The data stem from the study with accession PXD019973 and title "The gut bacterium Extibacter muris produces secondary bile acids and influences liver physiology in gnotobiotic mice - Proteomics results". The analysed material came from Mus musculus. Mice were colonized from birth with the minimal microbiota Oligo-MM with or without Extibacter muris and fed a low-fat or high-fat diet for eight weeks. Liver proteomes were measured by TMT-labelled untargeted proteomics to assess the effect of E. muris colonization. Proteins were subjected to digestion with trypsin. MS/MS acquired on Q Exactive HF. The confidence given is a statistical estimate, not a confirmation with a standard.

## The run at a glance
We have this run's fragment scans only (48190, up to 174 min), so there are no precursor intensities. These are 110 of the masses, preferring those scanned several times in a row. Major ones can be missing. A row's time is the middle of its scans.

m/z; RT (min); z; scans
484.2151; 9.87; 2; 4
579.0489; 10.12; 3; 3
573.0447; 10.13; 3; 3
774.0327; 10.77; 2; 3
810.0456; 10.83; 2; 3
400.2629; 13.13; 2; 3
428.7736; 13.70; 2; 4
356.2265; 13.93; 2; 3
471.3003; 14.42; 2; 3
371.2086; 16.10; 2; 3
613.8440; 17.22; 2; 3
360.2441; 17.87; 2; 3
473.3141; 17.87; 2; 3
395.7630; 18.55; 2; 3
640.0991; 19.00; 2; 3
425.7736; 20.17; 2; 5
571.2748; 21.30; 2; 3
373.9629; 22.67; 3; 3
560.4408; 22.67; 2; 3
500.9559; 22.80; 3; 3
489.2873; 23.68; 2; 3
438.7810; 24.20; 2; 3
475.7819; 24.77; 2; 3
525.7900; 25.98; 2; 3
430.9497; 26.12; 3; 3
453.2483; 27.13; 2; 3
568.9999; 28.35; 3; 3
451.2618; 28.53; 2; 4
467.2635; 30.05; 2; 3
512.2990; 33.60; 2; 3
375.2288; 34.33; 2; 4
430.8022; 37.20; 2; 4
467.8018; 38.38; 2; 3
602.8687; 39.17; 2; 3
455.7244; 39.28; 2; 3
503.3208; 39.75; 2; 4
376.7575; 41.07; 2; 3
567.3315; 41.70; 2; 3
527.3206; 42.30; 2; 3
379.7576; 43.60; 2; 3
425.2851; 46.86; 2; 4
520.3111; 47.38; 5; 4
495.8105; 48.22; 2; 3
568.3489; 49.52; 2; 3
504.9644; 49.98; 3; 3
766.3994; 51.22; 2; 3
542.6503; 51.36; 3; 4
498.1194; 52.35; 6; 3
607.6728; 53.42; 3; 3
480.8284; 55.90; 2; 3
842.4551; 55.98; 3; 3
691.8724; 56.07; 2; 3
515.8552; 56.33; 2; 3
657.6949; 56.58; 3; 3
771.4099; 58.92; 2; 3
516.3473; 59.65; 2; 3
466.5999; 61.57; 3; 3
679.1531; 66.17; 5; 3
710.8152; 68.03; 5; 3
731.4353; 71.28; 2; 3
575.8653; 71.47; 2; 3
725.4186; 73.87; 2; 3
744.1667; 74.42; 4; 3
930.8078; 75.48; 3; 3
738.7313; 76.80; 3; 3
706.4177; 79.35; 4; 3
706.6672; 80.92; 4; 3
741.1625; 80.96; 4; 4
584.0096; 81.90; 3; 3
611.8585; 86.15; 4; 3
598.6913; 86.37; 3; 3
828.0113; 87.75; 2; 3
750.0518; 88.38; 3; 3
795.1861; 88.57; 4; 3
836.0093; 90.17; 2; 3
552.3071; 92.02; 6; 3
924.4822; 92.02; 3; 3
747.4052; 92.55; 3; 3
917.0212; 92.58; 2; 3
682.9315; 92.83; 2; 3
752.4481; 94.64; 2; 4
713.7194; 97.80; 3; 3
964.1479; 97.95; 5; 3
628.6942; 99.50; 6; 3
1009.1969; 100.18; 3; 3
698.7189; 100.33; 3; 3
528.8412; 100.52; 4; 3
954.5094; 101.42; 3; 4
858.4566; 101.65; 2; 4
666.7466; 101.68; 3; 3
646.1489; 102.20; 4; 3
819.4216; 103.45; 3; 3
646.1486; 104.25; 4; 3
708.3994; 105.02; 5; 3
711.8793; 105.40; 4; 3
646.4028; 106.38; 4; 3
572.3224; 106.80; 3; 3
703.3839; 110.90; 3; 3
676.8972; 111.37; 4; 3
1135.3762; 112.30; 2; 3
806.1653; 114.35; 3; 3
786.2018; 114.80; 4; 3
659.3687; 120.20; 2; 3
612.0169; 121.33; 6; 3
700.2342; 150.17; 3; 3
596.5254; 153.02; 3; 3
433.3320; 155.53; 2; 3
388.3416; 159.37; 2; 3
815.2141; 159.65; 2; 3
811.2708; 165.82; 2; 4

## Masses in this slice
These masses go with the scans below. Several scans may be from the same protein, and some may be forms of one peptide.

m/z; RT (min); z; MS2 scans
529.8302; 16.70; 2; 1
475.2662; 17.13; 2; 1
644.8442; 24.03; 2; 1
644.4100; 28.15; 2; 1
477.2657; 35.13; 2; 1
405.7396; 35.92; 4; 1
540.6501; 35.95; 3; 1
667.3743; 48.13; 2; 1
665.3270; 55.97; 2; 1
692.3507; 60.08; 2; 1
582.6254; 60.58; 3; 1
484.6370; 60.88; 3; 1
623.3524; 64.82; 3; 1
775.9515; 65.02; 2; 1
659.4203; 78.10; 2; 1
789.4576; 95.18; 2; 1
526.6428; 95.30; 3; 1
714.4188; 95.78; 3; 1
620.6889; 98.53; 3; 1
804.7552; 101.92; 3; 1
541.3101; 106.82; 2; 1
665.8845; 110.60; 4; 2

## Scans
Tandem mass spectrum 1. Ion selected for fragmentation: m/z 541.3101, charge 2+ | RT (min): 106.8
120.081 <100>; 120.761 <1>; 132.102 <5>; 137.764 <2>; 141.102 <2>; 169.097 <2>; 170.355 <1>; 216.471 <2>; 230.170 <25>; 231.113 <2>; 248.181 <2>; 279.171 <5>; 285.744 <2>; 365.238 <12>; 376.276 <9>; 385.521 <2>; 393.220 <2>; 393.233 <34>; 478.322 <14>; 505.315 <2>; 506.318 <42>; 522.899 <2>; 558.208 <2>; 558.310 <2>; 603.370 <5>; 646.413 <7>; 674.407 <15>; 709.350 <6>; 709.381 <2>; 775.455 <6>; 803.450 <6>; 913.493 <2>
Match: (+229.16)-YLPAEFL, probability 99%
Protein: Aldo-keto reductase family 1 member C13 (Akr1c13, Q8VC28)
Peak identities: 120.081 [Imm-F] | 132.102 [y1] | 141.102 [int(PA-CO)] | 169.097 [int(PA)] | 230.170 [intact tag] | 279.171 [y2] | 365.238 [a1] | 393.233 [b1] | 478.322 [a2] | 506.318 [b2] | 603.370 [b3] | 646.413 [a4] | 674.407 [b4] | 775.455 [a5] | 803.450 [b5]

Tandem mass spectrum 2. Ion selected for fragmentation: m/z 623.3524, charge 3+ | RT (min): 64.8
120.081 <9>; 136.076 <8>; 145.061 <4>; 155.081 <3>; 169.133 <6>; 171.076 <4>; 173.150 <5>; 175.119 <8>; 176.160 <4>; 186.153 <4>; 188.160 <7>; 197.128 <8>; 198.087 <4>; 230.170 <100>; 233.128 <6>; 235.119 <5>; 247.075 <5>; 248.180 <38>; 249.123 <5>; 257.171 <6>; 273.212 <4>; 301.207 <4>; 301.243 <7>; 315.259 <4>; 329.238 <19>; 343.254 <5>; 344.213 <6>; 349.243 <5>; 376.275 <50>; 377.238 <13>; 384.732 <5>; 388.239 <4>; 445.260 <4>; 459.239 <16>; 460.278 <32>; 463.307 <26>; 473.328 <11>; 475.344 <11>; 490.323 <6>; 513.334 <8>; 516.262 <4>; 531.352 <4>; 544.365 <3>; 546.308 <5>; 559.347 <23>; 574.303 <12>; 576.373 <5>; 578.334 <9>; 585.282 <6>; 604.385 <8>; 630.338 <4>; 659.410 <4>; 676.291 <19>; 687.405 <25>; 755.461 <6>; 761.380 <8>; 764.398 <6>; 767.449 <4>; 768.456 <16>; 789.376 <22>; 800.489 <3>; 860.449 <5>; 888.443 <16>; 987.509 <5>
Match: (+229.16)-NN(+0.98)GC(+57.02)LVVLPGTHK(+229.16), probability 98%
Protein: Phytanoyl-CoA dioxygenase, peroxisomal (Phyh, O35386)
Peak identities: 230.170 [intact tag] | 257.171 [y2++] | 344.213 [b1] | 376.275 [y1] | 384.732 [y5++] | 459.239 [b2] | 513.334 [y2] | 516.262 [b3] | 676.291 [b4] | 761.380 [a5] | 768.456 [y5] | 789.376 [b5] | 860.449 [a6] | 888.443 [b6] | 987.509 [b7]

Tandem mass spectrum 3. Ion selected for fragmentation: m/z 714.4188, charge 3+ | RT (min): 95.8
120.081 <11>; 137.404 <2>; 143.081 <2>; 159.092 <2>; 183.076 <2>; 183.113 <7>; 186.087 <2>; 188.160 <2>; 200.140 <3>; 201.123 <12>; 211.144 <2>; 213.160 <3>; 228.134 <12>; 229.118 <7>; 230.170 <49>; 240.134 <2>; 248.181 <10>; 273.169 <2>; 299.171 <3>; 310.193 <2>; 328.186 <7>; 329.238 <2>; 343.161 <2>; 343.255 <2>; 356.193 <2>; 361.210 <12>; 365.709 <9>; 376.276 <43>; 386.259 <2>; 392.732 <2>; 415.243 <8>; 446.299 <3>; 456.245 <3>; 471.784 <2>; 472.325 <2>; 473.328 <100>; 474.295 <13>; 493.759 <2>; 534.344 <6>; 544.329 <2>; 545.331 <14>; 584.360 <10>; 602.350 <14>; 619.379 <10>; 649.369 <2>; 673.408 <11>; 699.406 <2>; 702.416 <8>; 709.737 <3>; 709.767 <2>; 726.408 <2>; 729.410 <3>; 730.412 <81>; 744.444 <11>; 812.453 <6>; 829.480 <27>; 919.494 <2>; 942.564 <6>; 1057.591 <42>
Match: (+229.16)-MIAGQVLDINLAAEPK(+229.16), probability 99%
Protein: Heterogeneous nuclear ribonucleoproteins C1/C2 (Hnrnpc, Q9Z204)
Peak identities: 143.081 [int(AA)] | 186.087 [int(GQ)] | 200.140 [int(QV-CO)] | 201.123 [int(LD-CO)] | 213.160 [int(VL)] | 228.134 [int(QV)] | 229.118 [int(LD)] | 230.170 [intact tag] | 299.171 [int(NLA)] | 328.186 [int(VLD)] | 343.161 [int(DIN)] | 356.193 [int(AGQV)] | 361.210 [b1] | 376.276 [y1] | 446.299 [a2] | 456.245 [int(QVLD)] | 473.328 [y2] | 474.295 [b2] | 545.331 [b3] | 584.360 [y3-H2O] | 602.350 [b4] | 673.408 [y4] | 702.416 [a5] | 730.412 [b5] | 744.444 [y5] | 812.453 [b6-NH3] | 829.480 [b6] | 942.564 [b7] | 1057.591 [b8]

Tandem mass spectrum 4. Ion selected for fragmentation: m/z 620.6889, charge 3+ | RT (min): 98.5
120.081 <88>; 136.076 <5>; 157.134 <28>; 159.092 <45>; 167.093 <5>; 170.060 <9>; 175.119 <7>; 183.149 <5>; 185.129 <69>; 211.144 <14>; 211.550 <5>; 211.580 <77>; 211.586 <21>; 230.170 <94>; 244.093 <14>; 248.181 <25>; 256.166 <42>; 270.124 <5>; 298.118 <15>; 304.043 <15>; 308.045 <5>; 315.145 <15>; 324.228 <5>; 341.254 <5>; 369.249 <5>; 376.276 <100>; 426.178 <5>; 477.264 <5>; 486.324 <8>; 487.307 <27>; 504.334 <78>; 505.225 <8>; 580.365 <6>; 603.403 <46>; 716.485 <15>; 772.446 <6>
Match: LAALADQWQFLVQK(+229.16), probability 99%
Protein: Spectrin alpha chain, non-erythrocytic 1 (Sptan1, P16546)
Peak identities: 120.081 [Imm-F] | 157.134 [a2] | 159.092 [Imm-W] | 185.129 [b2] | 230.170 [intact tag] | 244.093 [int(DQ)] | 256.166 [b3] | 315.145 [int(QW)] | 341.254 [a4] | 369.249 [b4] | 376.276 [y1] | 486.324 [y2-H2O] | 487.307 [y2-NH3] | 504.334 [y2] | 603.403 [y3] | 716.485 [y4]

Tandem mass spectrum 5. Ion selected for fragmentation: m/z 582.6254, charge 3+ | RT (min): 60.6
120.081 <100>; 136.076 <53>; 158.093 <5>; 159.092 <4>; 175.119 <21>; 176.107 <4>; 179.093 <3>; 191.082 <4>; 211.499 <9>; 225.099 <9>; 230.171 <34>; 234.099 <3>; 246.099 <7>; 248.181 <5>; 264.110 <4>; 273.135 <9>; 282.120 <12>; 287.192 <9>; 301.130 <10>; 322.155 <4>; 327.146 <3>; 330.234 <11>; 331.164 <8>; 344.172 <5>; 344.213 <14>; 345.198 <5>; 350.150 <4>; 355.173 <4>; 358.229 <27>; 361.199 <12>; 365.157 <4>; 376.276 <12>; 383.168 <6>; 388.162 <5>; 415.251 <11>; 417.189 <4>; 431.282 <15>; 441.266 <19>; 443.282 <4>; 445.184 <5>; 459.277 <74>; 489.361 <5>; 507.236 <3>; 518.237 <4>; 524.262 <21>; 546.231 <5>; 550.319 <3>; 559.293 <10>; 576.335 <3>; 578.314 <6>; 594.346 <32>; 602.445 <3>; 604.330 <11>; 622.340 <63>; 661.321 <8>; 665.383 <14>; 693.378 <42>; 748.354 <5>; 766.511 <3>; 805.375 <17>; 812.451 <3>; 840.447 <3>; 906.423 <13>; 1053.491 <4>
Match: (+229.16)-GATYAFTGSHYWR, probability 99%
Protein: Hemopexin (Hpx, Q91X72)
Peak identities: 120.081 [Imm-F] | 136.076 [Imm-Y] | 158.093 [y1-NH3] | 159.092 [Imm-W] | 175.119 [y1] | 225.099 [int(SH)] | 230.171 [intact tag] | 264.110 [int(GSH-H2O)] | 273.135 [int(HY-CO)] | 282.120 [int(GSH)] | 287.192 [b1] | 301.130 [int(HY)] | 322.155 [int(YW-CO)] | 330.234 [a2] | 331.164 [y4++] | 344.172 [y2-NH3] | 350.150 [int(YW)] | 358.229 [b2] | 361.199 [y2] | 383.168 [int(TGSH)] | 388.162 [int(SHY)] | 431.282 [a3] | 441.266 [b3-H2O] | 445.184 [int(GSHY)] | 459.277 [b3] | 507.236 [y3-NH3] | 524.262 [y3] | 594.346 [a4] | 604.330 [b4-H2O] | 622.340 [b4] | 661.321 [y4] | 665.383 [a5] | 693.378 [b5] | 748.354 [y5] | 805.375 [y6] | 812.451 [a6] | 840.447 [b6] | 906.423 [y7] | 1053.491 [y8]

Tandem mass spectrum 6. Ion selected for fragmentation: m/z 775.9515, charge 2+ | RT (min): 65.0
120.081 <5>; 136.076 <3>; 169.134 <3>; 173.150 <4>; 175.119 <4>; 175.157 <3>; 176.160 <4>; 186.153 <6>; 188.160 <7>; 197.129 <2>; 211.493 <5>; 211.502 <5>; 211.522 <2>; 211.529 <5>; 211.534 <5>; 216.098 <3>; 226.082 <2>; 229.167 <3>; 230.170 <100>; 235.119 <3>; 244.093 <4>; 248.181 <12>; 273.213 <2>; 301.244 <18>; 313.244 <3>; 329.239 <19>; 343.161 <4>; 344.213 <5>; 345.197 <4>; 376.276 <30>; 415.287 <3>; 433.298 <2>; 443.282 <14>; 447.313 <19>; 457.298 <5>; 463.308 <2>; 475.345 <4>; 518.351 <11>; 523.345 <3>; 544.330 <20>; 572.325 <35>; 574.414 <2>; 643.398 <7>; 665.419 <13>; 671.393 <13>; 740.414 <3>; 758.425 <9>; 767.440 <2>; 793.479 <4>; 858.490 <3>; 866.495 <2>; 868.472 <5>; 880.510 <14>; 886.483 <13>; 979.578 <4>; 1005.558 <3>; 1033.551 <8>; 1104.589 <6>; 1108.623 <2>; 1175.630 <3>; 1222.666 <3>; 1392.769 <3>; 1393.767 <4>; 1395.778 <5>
Match: (+229.16)-VNEVSQFAAK(+229.16), probability 99%
Protein: Spectrin alpha chain, non-erythrocytic 1 (Sptan1, P16546)
Peak identities: 120.081 [Imm-F] | 216.098 [int(SQ)] | 226.082 [int(NE-H2O)] | 230.170 [intact tag] | 244.093 [int(NE)] | 301.244 [a1] | 329.239 [b1] | 343.161 [int(NEV)] | 376.276 [y1] | 415.287 [a2] | 443.282 [b2] | 447.313 [y2] | 518.351 [y3] | 544.330 [a3] | 572.325 [b3] | 643.398 [a4] | 665.419 [y4] | 671.393 [b4] | 740.414 [b5-H2O] | 758.425 [b5] | 767.440 [precursor-NH3++] | 793.479 [y5] | 858.490 [a6] | 868.472 [b6-H2O] | 880.510 [y6] | 886.483 [b6] | 979.578 [y7] | 1005.558 [a7] | 1033.551 [b7] | 1104.589 [b8] | 1108.623 [y8] | 1175.630 [b9] | 1222.666 [y9]

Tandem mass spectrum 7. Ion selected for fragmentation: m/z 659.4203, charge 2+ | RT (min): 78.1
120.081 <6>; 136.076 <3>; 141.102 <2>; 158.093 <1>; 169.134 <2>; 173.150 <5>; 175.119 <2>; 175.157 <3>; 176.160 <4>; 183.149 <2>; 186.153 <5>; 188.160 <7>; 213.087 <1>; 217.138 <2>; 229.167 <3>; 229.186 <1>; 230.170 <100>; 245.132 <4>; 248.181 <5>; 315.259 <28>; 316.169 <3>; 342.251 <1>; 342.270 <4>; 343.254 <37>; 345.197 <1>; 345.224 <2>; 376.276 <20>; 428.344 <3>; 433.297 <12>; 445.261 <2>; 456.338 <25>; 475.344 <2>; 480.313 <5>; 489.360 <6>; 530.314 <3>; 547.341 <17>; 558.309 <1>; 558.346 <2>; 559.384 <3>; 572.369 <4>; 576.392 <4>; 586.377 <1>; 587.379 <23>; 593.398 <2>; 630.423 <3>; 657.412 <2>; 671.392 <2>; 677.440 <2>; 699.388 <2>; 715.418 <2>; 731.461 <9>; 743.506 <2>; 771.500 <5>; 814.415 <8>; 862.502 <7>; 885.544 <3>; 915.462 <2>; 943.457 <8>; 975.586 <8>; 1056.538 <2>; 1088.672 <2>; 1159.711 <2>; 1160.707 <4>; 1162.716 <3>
Match: (+229.16)-ILMAINGK(+229.16), probability 99%
Protein: Membrane-associated progesterone receptor component 1 (Pgrmc1, O55022)
Peak identities: 217.138 [int(LM-CO)] | 230.170 [intact tag] | 245.132 [int(LM)] | 315.259 [a1] | 316.169 [int(LMA)] | 343.254 [b1] | 376.276 [y1] | 428.344 [a2] | 433.297 [y2] | 456.338 [b2] | 530.314 [y3-NH3] | 547.341 [y3] | 559.384 [a3] | 587.379 [b3] | 731.461 [y5] | 743.506 [a5] | 771.500 [b5] | 862.502 [y6] | 885.544 [b6] | 975.586 [y7]

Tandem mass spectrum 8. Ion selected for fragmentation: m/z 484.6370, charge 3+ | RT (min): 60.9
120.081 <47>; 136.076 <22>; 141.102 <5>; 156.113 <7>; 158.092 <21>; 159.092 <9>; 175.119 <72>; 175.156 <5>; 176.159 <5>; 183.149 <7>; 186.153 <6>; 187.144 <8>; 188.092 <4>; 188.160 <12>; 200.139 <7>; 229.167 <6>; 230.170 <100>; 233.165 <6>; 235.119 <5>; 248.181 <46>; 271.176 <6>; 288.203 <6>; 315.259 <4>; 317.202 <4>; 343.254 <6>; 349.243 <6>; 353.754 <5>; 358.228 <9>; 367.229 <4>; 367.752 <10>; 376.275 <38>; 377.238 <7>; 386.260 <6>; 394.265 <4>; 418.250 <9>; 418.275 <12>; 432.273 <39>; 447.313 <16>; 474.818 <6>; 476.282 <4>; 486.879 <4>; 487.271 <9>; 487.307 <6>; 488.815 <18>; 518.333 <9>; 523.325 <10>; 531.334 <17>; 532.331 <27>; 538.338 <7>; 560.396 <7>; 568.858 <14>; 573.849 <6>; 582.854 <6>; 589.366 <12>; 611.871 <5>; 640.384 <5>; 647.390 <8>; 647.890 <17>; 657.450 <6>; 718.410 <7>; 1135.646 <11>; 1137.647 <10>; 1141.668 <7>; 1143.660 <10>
Match: (+229.16)-FK(+229.16)ELSTLR, probability 99%
Protein: Spectrin alpha chain, non-erythrocytic 1 (Sptan1, P16546)
Peak identities: 120.081 [Imm-F] | 158.092 [y1-NH3] | 175.119 [y1] | 230.170 [intact tag] | 271.176 [y2-NH3] | 288.203 [y2] | 349.243 [a1] | 367.752 [b2++] | 377.238 [b1] | 432.273 [b3++] | 476.282 [y4] | 488.815 [b4++] | 523.325 [b5-H2O++] | 532.331 [b5++] | 538.338 [y7++] | 573.849 [b6-H2O++] | 582.854 [b6++] | 589.366 [y5] | 718.410 [y6]

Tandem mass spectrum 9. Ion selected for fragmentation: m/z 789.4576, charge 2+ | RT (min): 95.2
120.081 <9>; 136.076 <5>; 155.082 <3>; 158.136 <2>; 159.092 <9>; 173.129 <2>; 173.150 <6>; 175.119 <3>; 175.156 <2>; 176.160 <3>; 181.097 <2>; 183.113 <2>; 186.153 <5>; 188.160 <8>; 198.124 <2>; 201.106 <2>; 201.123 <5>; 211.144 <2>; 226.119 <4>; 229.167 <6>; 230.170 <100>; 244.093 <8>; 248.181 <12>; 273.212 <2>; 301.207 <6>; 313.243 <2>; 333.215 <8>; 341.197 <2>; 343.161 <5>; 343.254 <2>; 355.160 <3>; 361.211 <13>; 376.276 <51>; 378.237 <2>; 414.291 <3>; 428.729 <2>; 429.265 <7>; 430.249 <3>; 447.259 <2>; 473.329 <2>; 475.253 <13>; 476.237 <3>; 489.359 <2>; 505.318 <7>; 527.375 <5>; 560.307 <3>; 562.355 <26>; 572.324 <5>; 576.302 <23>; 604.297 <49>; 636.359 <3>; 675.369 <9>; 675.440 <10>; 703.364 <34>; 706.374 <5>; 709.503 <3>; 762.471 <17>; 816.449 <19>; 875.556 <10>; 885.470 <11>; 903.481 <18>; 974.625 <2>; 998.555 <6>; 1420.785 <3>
Match: (+229.16)-MNEVISLWK(+229.16), probability 99%
Protein: Spectrin alpha chain, non-erythrocytic 1 (Sptan1, P16546)
Peak identities: 159.092 [Imm-W] | 173.129 [int(IS-CO)] | 183.113 [int(IS-H2O)] | 201.123 [int(IS)] | 230.170 [intact tag] | 244.093 [int(NE)] | 333.215 [a1] | 343.161 [int(NEV)] | 361.211 [b1] | 376.276 [y1] | 447.259 [a2] | 475.253 [b2] | 562.355 [y2] | 576.302 [a3] | 604.297 [b3] | 675.369 [a4] | 675.440 [y3] | 703.364 [b4] | 762.471 [y4] | 816.449 [b5] | 875.556 [y5] | 885.470 [b6-H2O] | 903.481 [b6] | 974.625 [y6] | 998.555 [b7-H2O]

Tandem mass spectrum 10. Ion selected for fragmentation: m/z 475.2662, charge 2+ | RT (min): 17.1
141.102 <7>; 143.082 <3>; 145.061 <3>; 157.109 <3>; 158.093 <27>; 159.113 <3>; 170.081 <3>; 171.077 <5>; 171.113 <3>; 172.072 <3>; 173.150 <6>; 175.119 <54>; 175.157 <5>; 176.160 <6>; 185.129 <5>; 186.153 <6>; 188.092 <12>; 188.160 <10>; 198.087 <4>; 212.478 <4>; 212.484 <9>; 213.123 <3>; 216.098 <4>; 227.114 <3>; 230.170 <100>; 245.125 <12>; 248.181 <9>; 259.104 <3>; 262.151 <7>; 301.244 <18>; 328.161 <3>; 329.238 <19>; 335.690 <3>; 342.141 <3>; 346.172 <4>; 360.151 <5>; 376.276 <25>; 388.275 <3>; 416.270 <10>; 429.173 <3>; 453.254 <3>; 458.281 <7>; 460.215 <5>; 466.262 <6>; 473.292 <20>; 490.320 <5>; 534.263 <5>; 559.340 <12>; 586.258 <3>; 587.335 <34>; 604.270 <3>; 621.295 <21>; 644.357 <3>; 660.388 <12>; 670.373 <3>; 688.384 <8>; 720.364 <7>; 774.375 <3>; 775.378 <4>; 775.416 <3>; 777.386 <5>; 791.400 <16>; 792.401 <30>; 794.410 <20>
Match: (+229.16)-VSGNTSR, probability 99%
Protein: Heterogeneous nuclear ribonucleoproteins C1/C2 (Hnrnpc, Q9Z204)
Peak identities: 145.061 [int(SG)] | 157.109 [y1-H2O] | 158.093 [y1-NH3] | 172.072 [int(GN)] | 175.119 [y1] | 198.087 [int(NT-H2O)] | 216.098 [int(NT)] | 230.170 [intact tag] | 245.125 [y2-NH3] | 259.104 [int(SGN)] | 262.151 [y2] | 301.244 [a1] | 329.238 [b1] | 346.172 [y3-NH3] | 360.151 [int(SGNT)] | 388.275 [a2] | 416.270 [b2] | 460.215 [y4-NH3] | 466.262 [precursor-H2O++] | 473.292 [b3] | 534.263 [y5] | 559.340 [a4] | 587.335 [b4] | 604.270 [y6-NH3] | 621.295 [y6] | 660.388 [a5] | 670.373 [b5-H2O] | 688.384 [b5] | 775.416 [b6]

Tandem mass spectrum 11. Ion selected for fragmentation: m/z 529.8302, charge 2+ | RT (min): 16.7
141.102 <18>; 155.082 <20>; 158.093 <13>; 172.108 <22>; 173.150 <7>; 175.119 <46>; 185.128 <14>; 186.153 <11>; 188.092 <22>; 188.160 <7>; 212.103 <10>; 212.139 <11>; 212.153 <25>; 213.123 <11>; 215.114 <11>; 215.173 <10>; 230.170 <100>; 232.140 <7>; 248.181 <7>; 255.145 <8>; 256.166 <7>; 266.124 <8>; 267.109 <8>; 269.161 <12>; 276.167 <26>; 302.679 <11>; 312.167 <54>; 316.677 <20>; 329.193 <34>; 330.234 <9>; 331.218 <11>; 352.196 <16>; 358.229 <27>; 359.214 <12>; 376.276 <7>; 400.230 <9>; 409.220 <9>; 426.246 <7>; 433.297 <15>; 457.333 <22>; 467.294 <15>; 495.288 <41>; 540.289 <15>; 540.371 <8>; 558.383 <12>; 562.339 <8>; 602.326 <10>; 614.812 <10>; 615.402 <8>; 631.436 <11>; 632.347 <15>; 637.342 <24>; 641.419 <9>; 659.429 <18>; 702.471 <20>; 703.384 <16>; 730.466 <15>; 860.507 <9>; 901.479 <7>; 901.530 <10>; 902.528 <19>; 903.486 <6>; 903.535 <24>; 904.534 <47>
Match: (+229.16)-KVTTAPGR, probability 45%; or K(+229.16)VTTAPGR, probability 40%
Protein: High mobility group protein HMG-I/HMG-Y (Hmga1, P17095)
Peak identities for the first candidate: 158.093 [y1-NH3] | 175.119 [y1] | 215.114 [y2-NH3] | 230.170 [intact tag] | 232.140 [y2] | 312.167 [y3-NH3] | 329.193 [y3] | 400.230 [y4] | 457.333 [b2] | 540.371 [b3-H2O] | 558.383 [b3] | 602.326 [y6] | 631.436 [a4] | 641.419 [b4-H2O] | 659.429 [b4] | 702.471 [a5] | 730.466 [b5]

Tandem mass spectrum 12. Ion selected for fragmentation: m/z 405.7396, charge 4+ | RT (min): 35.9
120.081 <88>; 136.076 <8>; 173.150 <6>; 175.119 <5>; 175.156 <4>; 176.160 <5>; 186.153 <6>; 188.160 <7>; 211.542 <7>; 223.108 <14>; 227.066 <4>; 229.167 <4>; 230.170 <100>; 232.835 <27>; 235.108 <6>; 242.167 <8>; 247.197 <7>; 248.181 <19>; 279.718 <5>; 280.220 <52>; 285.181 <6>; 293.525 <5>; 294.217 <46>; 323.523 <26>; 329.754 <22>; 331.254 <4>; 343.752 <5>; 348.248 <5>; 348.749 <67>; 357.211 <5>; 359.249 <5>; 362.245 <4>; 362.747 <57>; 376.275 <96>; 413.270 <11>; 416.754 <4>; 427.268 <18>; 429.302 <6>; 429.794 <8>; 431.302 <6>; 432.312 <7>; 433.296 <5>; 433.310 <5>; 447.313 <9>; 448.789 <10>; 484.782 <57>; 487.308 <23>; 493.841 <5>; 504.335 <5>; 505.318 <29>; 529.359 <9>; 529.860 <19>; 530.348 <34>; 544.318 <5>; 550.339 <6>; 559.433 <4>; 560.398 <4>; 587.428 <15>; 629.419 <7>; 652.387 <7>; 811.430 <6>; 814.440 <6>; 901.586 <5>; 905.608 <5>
Match: (+229.16)-K(+229.16)HEDFEK(+229.16), probability 99%
Protein: Spectrin alpha chain, non-erythrocytic 1 (Sptan1, P16546)
Peak identities: 120.081 [Imm-F] | 230.170 [intact tag] | 242.167 [b2+++] | 285.181 [b3+++] | 294.217 [b1++] | 323.523 [b4+++] | 359.249 [y1-NH3] | 362.747 [b2++] | 376.275 [y1] | 427.268 [b3++] | 484.782 [b4++] | 487.308 [y2-H2O] | 505.318 [y2] | 559.433 [a1] | 587.428 [b1] | 652.387 [y3]

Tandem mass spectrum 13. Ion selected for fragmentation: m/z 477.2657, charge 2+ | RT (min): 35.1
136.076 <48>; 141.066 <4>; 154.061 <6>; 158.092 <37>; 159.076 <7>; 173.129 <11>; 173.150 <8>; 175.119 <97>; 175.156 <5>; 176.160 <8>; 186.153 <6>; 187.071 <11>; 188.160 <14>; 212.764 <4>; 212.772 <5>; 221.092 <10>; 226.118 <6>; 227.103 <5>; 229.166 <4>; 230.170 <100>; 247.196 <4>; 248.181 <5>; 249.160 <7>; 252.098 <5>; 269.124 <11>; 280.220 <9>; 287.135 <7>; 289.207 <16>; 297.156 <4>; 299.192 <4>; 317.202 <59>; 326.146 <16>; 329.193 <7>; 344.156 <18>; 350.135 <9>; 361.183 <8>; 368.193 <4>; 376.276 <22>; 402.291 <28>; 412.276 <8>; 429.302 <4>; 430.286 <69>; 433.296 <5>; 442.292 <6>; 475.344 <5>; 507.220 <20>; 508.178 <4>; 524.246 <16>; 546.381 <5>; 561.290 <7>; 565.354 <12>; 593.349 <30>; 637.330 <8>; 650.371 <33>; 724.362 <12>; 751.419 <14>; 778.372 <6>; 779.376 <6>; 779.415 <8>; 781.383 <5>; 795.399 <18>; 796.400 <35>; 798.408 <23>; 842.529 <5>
Match: none found

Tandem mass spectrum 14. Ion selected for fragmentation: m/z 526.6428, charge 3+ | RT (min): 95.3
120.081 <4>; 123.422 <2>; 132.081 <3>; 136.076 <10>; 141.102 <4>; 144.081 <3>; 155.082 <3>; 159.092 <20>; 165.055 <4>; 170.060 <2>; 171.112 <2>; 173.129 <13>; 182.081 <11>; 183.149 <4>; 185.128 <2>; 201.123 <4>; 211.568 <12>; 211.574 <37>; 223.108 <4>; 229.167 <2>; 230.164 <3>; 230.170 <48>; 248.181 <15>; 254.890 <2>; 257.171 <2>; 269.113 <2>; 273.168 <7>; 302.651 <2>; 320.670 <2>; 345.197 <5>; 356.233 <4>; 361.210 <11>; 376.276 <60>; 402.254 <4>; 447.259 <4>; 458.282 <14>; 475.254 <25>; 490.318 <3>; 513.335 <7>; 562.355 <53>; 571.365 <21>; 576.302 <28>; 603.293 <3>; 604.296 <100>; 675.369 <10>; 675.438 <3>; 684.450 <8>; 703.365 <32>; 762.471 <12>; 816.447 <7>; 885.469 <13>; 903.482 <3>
The same neutral mass as scan 9, at another charge and at about the same time. The peaks in common include scan 9's b3, b4, b5, b6, y1, y2, y3 and y4.
Match: (+229.16)-MNEVISLWK(+229.16), probability 99%
Protein: Spectrin alpha chain, non-erythrocytic 1 (Sptan1, P16546)
Peak identities: 159.092 [Imm-W] | 173.129 [int(IS-CO)] | 201.123 [int(IS)] | 230.170 [intact tag] | 273.168 [y2-NH3++] | 361.210 [b1] | 376.276 [y1] | 447.259 [a2] | 475.254 [b2] | 562.355 [y2] | 576.302 [a3] | 604.296 [b3] | 675.369 [a4] | 675.438 [y3] | 703.365 [b4] | 762.471 [y4] | 816.447 [b5] | 885.469 [b6-H2O] | 903.482 [b6]

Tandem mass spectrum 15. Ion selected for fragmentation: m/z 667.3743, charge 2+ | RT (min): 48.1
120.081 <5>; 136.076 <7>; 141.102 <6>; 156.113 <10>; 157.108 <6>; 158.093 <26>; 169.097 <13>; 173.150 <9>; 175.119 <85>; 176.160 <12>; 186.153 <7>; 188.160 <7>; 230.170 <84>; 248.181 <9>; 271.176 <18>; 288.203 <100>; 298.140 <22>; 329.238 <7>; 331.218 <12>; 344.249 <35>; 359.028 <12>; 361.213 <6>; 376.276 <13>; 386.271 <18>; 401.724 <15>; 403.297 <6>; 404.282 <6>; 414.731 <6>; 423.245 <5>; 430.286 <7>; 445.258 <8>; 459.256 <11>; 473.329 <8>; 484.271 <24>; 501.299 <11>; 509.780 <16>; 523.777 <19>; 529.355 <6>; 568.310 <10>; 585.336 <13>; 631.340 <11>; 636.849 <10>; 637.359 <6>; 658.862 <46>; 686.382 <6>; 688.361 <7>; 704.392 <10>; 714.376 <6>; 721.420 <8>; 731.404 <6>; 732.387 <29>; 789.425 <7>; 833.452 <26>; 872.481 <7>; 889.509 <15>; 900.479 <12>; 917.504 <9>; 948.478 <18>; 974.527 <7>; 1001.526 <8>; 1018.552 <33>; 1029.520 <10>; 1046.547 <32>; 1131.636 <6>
Match: (+229.16)-RDFTPAELR, probability 99%
Protein: Membrane-associated progesterone receptor component 1 (Pgrmc1, O55022)
Peak identities: 120.081 [Imm-F] | 141.102 [int(PA-CO)] | 157.108 [y1-H2O] | 158.093 [y1-NH3] | 169.097 [int(PA)] | 175.119 [y1] | 230.170 [intact tag] | 271.176 [y2-NH3] | 288.203 [y2] | 298.140 [int(PAE)] | 386.271 [b1] | 414.731 [b5-H2O++] | 459.256 [b6++] | 484.271 [b2-NH3] | 501.299 [b2] | 523.777 [b7++] | 568.310 [y5-NH3] | 585.336 [y5] | 631.340 [b3-NH3] | 658.862 [precursor-NH3++] | 686.382 [y6] | 731.404 [b4-H2O] | 732.387 [b4-NH3] | 833.452 [y7] | 889.509 [a6] | 900.479 [b6-NH3] | 917.504 [b6] | 948.478 [y8] | 1018.552 [a7] | 1029.520 [b7-NH3] | 1046.547 [b7]

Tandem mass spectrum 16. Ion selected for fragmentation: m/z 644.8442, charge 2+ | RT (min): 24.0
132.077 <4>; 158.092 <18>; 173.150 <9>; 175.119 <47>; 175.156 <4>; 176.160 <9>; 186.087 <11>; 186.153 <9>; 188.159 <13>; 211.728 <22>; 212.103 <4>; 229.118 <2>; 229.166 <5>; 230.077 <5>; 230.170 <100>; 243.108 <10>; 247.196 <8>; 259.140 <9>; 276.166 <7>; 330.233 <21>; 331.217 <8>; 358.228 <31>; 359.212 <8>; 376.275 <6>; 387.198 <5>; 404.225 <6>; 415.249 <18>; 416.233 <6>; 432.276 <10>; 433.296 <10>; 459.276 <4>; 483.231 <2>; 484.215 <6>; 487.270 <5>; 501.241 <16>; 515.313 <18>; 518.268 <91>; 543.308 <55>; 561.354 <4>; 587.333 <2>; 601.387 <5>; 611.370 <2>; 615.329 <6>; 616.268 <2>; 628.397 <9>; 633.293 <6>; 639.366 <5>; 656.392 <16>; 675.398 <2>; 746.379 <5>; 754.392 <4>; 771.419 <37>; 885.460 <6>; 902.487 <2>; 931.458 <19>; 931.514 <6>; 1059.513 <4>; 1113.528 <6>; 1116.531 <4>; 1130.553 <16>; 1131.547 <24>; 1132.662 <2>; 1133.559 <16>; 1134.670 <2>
Match: (+229.16)-QGQIDNQTR, probability 99%
Protein: Spectrin alpha chain, non-erythrocytic 1 (Sptan1, P16546)
Peak identities: 158.092 [y1-NH3] | 175.119 [y1] | 186.087 [int(GQ)] | 229.118 [int(ID)] | 230.077 [int(DN)] | 230.170 [intact tag] | 243.108 [int(NQ)] | 259.140 [y2-NH3] | 276.166 [y2] | 330.233 [a1] | 358.228 [b1] | 387.198 [y3-NH3] | 404.225 [y3] | 415.249 [b2] | 501.241 [y4-NH3] | 515.313 [a3] | 518.268 [y4] | 543.308 [b3] | 616.268 [y5-NH3] | 628.397 [a4] | 633.293 [y5] | 639.366 [b4-NH3] | 656.392 [b4] | 746.379 [y6] | 754.392 [b5-NH3] | 771.419 [b5] | 885.460 [b6] | 931.458 [y8]

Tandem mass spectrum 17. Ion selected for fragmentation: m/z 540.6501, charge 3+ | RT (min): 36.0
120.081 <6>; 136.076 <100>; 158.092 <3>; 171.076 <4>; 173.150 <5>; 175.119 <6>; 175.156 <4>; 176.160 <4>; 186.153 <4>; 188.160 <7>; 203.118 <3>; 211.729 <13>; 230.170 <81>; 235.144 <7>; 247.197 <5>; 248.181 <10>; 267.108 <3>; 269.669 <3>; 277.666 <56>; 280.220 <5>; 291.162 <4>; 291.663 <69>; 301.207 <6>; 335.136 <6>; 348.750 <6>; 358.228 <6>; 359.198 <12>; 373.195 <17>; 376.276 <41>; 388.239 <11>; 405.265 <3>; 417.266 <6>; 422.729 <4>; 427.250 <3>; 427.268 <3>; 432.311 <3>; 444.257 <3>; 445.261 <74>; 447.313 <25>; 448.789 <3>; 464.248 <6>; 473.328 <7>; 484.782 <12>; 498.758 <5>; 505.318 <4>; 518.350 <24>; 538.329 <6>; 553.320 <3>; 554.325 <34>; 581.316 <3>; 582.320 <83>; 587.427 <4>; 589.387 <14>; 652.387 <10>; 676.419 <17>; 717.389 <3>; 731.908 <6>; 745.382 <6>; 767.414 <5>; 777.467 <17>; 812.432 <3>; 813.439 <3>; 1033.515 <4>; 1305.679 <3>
Same neutral mass as scan 12, at another charge and at about the same time. Shared peaks include that scan's b1, b3++, b4++, y1, y2 and y3.
Match: (+229.16)-K(+229.16)HEDFEK(+229.16), probability 90%
Protein: Spectrin alpha chain, non-erythrocytic 1 (Sptan1, P16546)
Peak identities: 120.081 [Imm-F] | 230.170 [intact tag] | 376.276 [y1] | 427.268 [b3++] | 484.782 [b4++] | 505.318 [y2] | 587.427 [b1] | 652.387 [y3] | 767.414 [y4] | 1033.515 [y6]

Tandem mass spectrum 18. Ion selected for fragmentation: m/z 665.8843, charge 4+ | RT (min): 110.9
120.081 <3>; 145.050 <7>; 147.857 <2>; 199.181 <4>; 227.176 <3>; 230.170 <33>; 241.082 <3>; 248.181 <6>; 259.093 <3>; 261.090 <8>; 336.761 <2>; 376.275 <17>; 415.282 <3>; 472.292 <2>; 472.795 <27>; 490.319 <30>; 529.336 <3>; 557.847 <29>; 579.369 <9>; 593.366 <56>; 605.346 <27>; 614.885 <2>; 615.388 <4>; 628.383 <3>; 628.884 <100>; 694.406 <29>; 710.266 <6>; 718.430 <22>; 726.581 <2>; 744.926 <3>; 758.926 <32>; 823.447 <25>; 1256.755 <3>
Match: (+229.16)-K(+229.16)IEDLGAAMEEALILDNK(+229.16), probability 98%
Protein: Spectrin alpha chain, non-erythrocytic 1 (Sptan1, P16546)
Peak identities: 199.181 [int(LI-CO)] | 227.176 [int(LI)] | 230.170 [intact tag] | 241.082 [int(EE-H2O)] | 259.093 [int(EE)] | 261.090 [int(ME)] | 376.275 [y1] | 415.282 [b3++] | 472.795 [b4++] | 490.319 [y2] | 529.336 [b5++] | 557.847 [b6++] | 593.366 [b7++] | 605.346 [y3] | 628.884 [b8++] | 694.406 [b9++] | 718.430 [y4] | 758.926 [b10++] | 823.447 [b11++] | 1256.755 [b8]

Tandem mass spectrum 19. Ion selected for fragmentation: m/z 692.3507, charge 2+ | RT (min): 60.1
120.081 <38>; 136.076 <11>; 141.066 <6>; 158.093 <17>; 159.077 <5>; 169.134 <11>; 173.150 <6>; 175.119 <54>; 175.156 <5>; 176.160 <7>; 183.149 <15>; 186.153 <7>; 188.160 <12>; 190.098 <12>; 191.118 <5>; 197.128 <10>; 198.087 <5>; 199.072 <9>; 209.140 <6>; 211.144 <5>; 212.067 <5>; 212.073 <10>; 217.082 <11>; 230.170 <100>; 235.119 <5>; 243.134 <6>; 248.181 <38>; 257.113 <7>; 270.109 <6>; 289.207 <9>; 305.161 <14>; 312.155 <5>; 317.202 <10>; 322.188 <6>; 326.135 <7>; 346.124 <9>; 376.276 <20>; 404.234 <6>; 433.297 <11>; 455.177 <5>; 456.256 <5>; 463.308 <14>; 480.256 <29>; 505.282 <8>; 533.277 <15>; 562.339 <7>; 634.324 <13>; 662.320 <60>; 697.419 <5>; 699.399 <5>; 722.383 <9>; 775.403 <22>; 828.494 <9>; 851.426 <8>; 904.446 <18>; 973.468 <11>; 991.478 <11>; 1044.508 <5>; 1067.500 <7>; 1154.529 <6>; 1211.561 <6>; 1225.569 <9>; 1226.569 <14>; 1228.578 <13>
Match: (+229.16)-SSEEIESAFR, probability 99%
Protein: Spectrin alpha chain, non-erythrocytic 1 (Sptan1, P16546)
Peak identities: 120.081 [Imm-F] | 141.066 [int(SA-H2O)] | 158.093 [y1-NH3] | 159.077 [int(SA)] | 175.119 [y1] | 199.072 [int(SE-H2O)] | 217.082 [int(SE)] | 230.170 [intact tag] | 243.134 [int(EI)] | 289.207 [a1] | 305.161 [y2-NH3] | 317.202 [b1] | 322.188 [y2] | 346.124 [int(SEE)] | 404.234 [b2] | 480.256 [y4] | 505.282 [a3] | 533.277 [b3] | 634.324 [a4] | 662.320 [b4] | 722.383 [y6] | 775.403 [b5] | 851.426 [y7] | 904.446 [b6] | 973.468 [b7-H2O] | 991.478 [b7] | 1044.508 [b8-H2O] | 1067.500 [y9]

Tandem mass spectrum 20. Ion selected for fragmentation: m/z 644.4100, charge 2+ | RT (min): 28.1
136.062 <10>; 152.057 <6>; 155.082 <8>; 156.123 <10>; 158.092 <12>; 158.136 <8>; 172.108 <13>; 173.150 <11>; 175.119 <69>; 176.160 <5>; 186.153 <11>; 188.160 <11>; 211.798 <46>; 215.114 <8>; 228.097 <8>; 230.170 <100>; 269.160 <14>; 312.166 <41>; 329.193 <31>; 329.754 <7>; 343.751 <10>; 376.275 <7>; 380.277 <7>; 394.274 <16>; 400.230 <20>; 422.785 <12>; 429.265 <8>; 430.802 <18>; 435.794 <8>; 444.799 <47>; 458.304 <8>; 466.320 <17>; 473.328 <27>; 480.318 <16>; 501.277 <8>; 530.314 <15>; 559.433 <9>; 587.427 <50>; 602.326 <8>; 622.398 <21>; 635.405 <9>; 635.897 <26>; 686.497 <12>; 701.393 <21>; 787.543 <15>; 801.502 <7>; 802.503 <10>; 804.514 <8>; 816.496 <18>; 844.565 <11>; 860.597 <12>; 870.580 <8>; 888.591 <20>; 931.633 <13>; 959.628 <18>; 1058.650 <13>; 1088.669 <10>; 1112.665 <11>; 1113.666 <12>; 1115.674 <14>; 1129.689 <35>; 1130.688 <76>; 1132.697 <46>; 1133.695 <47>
Match: (+229.16)-K(+229.16)VTTAPGR, probability 99%
Protein: High mobility group protein HMG-I/HMG-Y (Hmga1, P17095)
Peak identities: 158.092 [y1-NH3] | 175.119 [y1] | 215.114 [y2-NH3] | 230.170 [intact tag] | 312.166 [y3-NH3] | 329.193 [y3] | 400.230 [y4] | 435.794 [b4-H2O++] | 444.799 [b4++] | 480.318 [b5++] | 501.277 [y5] | 559.433 [a1] | 587.427 [b1] | 602.326 [y6] | 635.405 [precursor-H2O++] | 635.897 [precursor-NH3++] | 686.497 [b2] | 701.393 [y7] | 787.543 [b3] | 860.597 [a4] | 870.580 [b4-H2O] | 888.591 [b4] | 931.633 [a5] | 959.628 [b5]

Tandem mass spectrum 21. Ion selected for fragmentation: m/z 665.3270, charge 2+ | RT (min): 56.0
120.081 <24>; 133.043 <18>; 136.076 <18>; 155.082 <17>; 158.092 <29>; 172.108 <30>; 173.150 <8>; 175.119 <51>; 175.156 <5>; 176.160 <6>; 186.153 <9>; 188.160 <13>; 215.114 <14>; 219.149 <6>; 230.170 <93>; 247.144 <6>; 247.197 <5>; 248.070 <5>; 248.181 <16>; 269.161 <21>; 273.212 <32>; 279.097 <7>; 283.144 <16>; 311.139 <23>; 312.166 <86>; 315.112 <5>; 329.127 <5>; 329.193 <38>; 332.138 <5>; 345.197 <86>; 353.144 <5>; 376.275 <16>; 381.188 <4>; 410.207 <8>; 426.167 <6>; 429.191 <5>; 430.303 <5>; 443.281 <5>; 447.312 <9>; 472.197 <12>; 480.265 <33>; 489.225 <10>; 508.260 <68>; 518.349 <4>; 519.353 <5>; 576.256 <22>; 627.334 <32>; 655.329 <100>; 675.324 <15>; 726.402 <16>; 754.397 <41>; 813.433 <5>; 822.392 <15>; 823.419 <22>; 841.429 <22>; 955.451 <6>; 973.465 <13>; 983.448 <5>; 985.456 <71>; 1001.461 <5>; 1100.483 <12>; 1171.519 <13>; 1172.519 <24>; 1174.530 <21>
Match: (+229.16)-DYFVSC(+57.02)PGR, probability 99%
Protein: Hemopexin (Hpx, Q91X72)
Peak identities: 120.081 [Imm-F] | 133.043 [Imm-C(cam)] | 136.076 [Imm-Y] | 155.082 [int(PG)] | 158.092 [y1-NH3] | 175.119 [y1] | 215.114 [y2-NH3] | 219.149 [int(FV-CO)] | 230.170 [intact tag] | 247.144 [int(FV)] | 248.070 [int(SC(+57.02))] | 283.144 [int(YF-CO)] | 311.139 [int(YF)] | 312.166 [y3-NH3] | 315.112 [int(C(+57.02)PG)] | 329.193 [y3] | 345.197 [b1] | 410.207 [int(YFV)] | 472.197 [y4-NH3] | 480.265 [a2] | 489.225 [y4] | 508.260 [b2] | 576.256 [y5] | 627.334 [a3] | 655.329 [b3] | 675.324 [y6] | 726.402 [a4] | 754.397 [b4] | 813.433 [a5] | 822.392 [y7] | 823.419 [b5-H2O] | 841.429 [b5] | 973.465 [a6] | 983.448 [b6-H2O] | 985.456 [y8] | 1001.461 [b6]

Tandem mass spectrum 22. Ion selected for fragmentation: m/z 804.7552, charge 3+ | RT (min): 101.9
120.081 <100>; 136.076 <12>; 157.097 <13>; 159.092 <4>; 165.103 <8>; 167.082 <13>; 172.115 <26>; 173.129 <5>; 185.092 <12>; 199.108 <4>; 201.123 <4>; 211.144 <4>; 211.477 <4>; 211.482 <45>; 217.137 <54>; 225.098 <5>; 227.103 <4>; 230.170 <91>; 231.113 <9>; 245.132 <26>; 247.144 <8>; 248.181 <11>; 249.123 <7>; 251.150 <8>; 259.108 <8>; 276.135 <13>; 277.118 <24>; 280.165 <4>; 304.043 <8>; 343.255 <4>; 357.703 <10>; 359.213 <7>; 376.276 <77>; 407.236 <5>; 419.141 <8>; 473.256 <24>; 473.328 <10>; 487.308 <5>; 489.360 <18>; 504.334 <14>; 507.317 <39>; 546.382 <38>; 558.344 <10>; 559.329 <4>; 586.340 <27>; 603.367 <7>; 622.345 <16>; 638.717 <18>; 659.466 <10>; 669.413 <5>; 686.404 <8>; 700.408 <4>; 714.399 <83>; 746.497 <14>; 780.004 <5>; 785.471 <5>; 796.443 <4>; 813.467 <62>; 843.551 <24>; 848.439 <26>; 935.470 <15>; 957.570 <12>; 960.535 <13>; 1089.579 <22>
Match: (+229.16)-ENLQVFEFQLSPEDMK(+229.16), probability 99%
Protein: a variant or close relative of Aldo-keto reductase family 1 member C13 (Akr1c13, Q8VC28)
Peak identities: 120.081 [Imm-F] | 157.097 [int(SP-CO)] | 167.082 [int(SP-H2O)] | 173.129 [int(LS-CO)] | 185.092 [int(SP)] | 199.108 [int(PE-CO)] | 201.123 [int(LS)] | 227.103 [int(PE)] | 230.170 [intact tag] | 247.144 [int(VF)] | 249.123 [int(FE-CO)] | 259.108 [int(FE-H2O)] | 276.135 [int(FQ)] | 277.118 [int(FE)] | 359.213 [b1] | 376.276 [y1] | 473.256 [b2] | 507.317 [y2] | 558.344 [a3] | 586.340 [b3] | 622.345 [y3] | 686.404 [a4] | 714.399 [b4] | 785.471 [a5] | 796.443 [b5-NH3] | 813.467 [b5] | 848.439 [y5] | 935.470 [y6] | 960.535 [b6] | 1089.579 [b7]

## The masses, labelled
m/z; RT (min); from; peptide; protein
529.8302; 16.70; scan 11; (+229.16)-KVTTAPGR (site uncertain); Hmga1
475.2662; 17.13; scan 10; (+229.16)-VSGNTSR; Hnrnpc
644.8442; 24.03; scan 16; (+229.16)-QGQIDNQTR; Sptan1
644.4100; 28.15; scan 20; (+229.16)-K(+229.16)VTTAPGR; Hmga1
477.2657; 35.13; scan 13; unknown; -
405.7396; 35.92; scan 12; (+229.16)-K(+229.16)HEDFEK(+229.16); Sptan1
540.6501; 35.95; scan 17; (+229.16)-K(+229.16)HEDFEK(+229.16); Sptan1
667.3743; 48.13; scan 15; (+229.16)-RDFTPAELR; Pgrmc1
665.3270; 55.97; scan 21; (+229.16)-DYFVSC(+57.02)PGR; Hpx
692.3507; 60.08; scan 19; (+229.16)-SSEEIESAFR; Sptan1
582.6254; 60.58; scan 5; (+229.16)-GATYAFTGSHYWR; Hpx
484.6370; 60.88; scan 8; (+229.16)-FK(+229.16)ELSTLR; Sptan1
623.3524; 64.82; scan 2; (+229.16)-NN(+0.98)GC(+57.02)LVVLPGTHK(+229.16); Phyh
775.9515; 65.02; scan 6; (+229.16)-VNEVSQFAAK(+229.16); Sptan1
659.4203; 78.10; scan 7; (+229.16)-ILMAINGK(+229.16); Pgrmc1
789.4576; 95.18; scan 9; (+229.16)-MNEVISLWK(+229.16); Sptan1
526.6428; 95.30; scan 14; (+229.16)-MNEVISLWK(+229.16); Sptan1
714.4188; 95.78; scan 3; (+229.16)-MIAGQVLDINLAAEPK(+229.16); Hnrnpc
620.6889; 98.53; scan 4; LAALADQWQFLVQK(+229.16); Sptan1
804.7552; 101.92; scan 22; (+229.16)-ENLQVFEFQLSPEDMK(+229.16); a variant or close relative of Akr1c13
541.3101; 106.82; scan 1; (+229.16)-YLPAEFL; Akr1c13
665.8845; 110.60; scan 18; (+229.16)-K(+229.16)IEDLGAAMEEALILDNK(+229.16); Sptan1

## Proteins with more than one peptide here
- Scans 1 and 22: 2 peptides of Aldo-keto reductase family 1 member C13 (Akr1c13, Q8VC28) or of its close relatives.
- Scans 3 and 10: 2 peptides of Heterogeneous nuclear ribonucleoproteins C1/C2 (Hnrnpc, Q9Z204). These scans cover residues 74-89 and 161-167 of its 313 residues.
- Scans 4, 6, 8, 9, 12, 14, 16, 17, 18 and 19: 8 peptides of Spectrin alpha chain, non-erythrocytic 1 (Sptan1, P16546). These scans cover residues 29-36, 205-214, 508-514, 653-661, 1046-1054, 1633-1646, 2264-2281 and 2405-2414 of its 2472 residues.
- Scans 5 and 21: 2 peptides of Hemopexin (Hpx, Q91X72). These scans cover residues 225-233 and 270-282 of its 460 residues.
- Scans 7 and 15: 2 peptides of Membrane-associated progesterone receptor component 1 (Pgrmc1, O55022). These scans cover residues 71-79 and 89-96 of its 195 residues.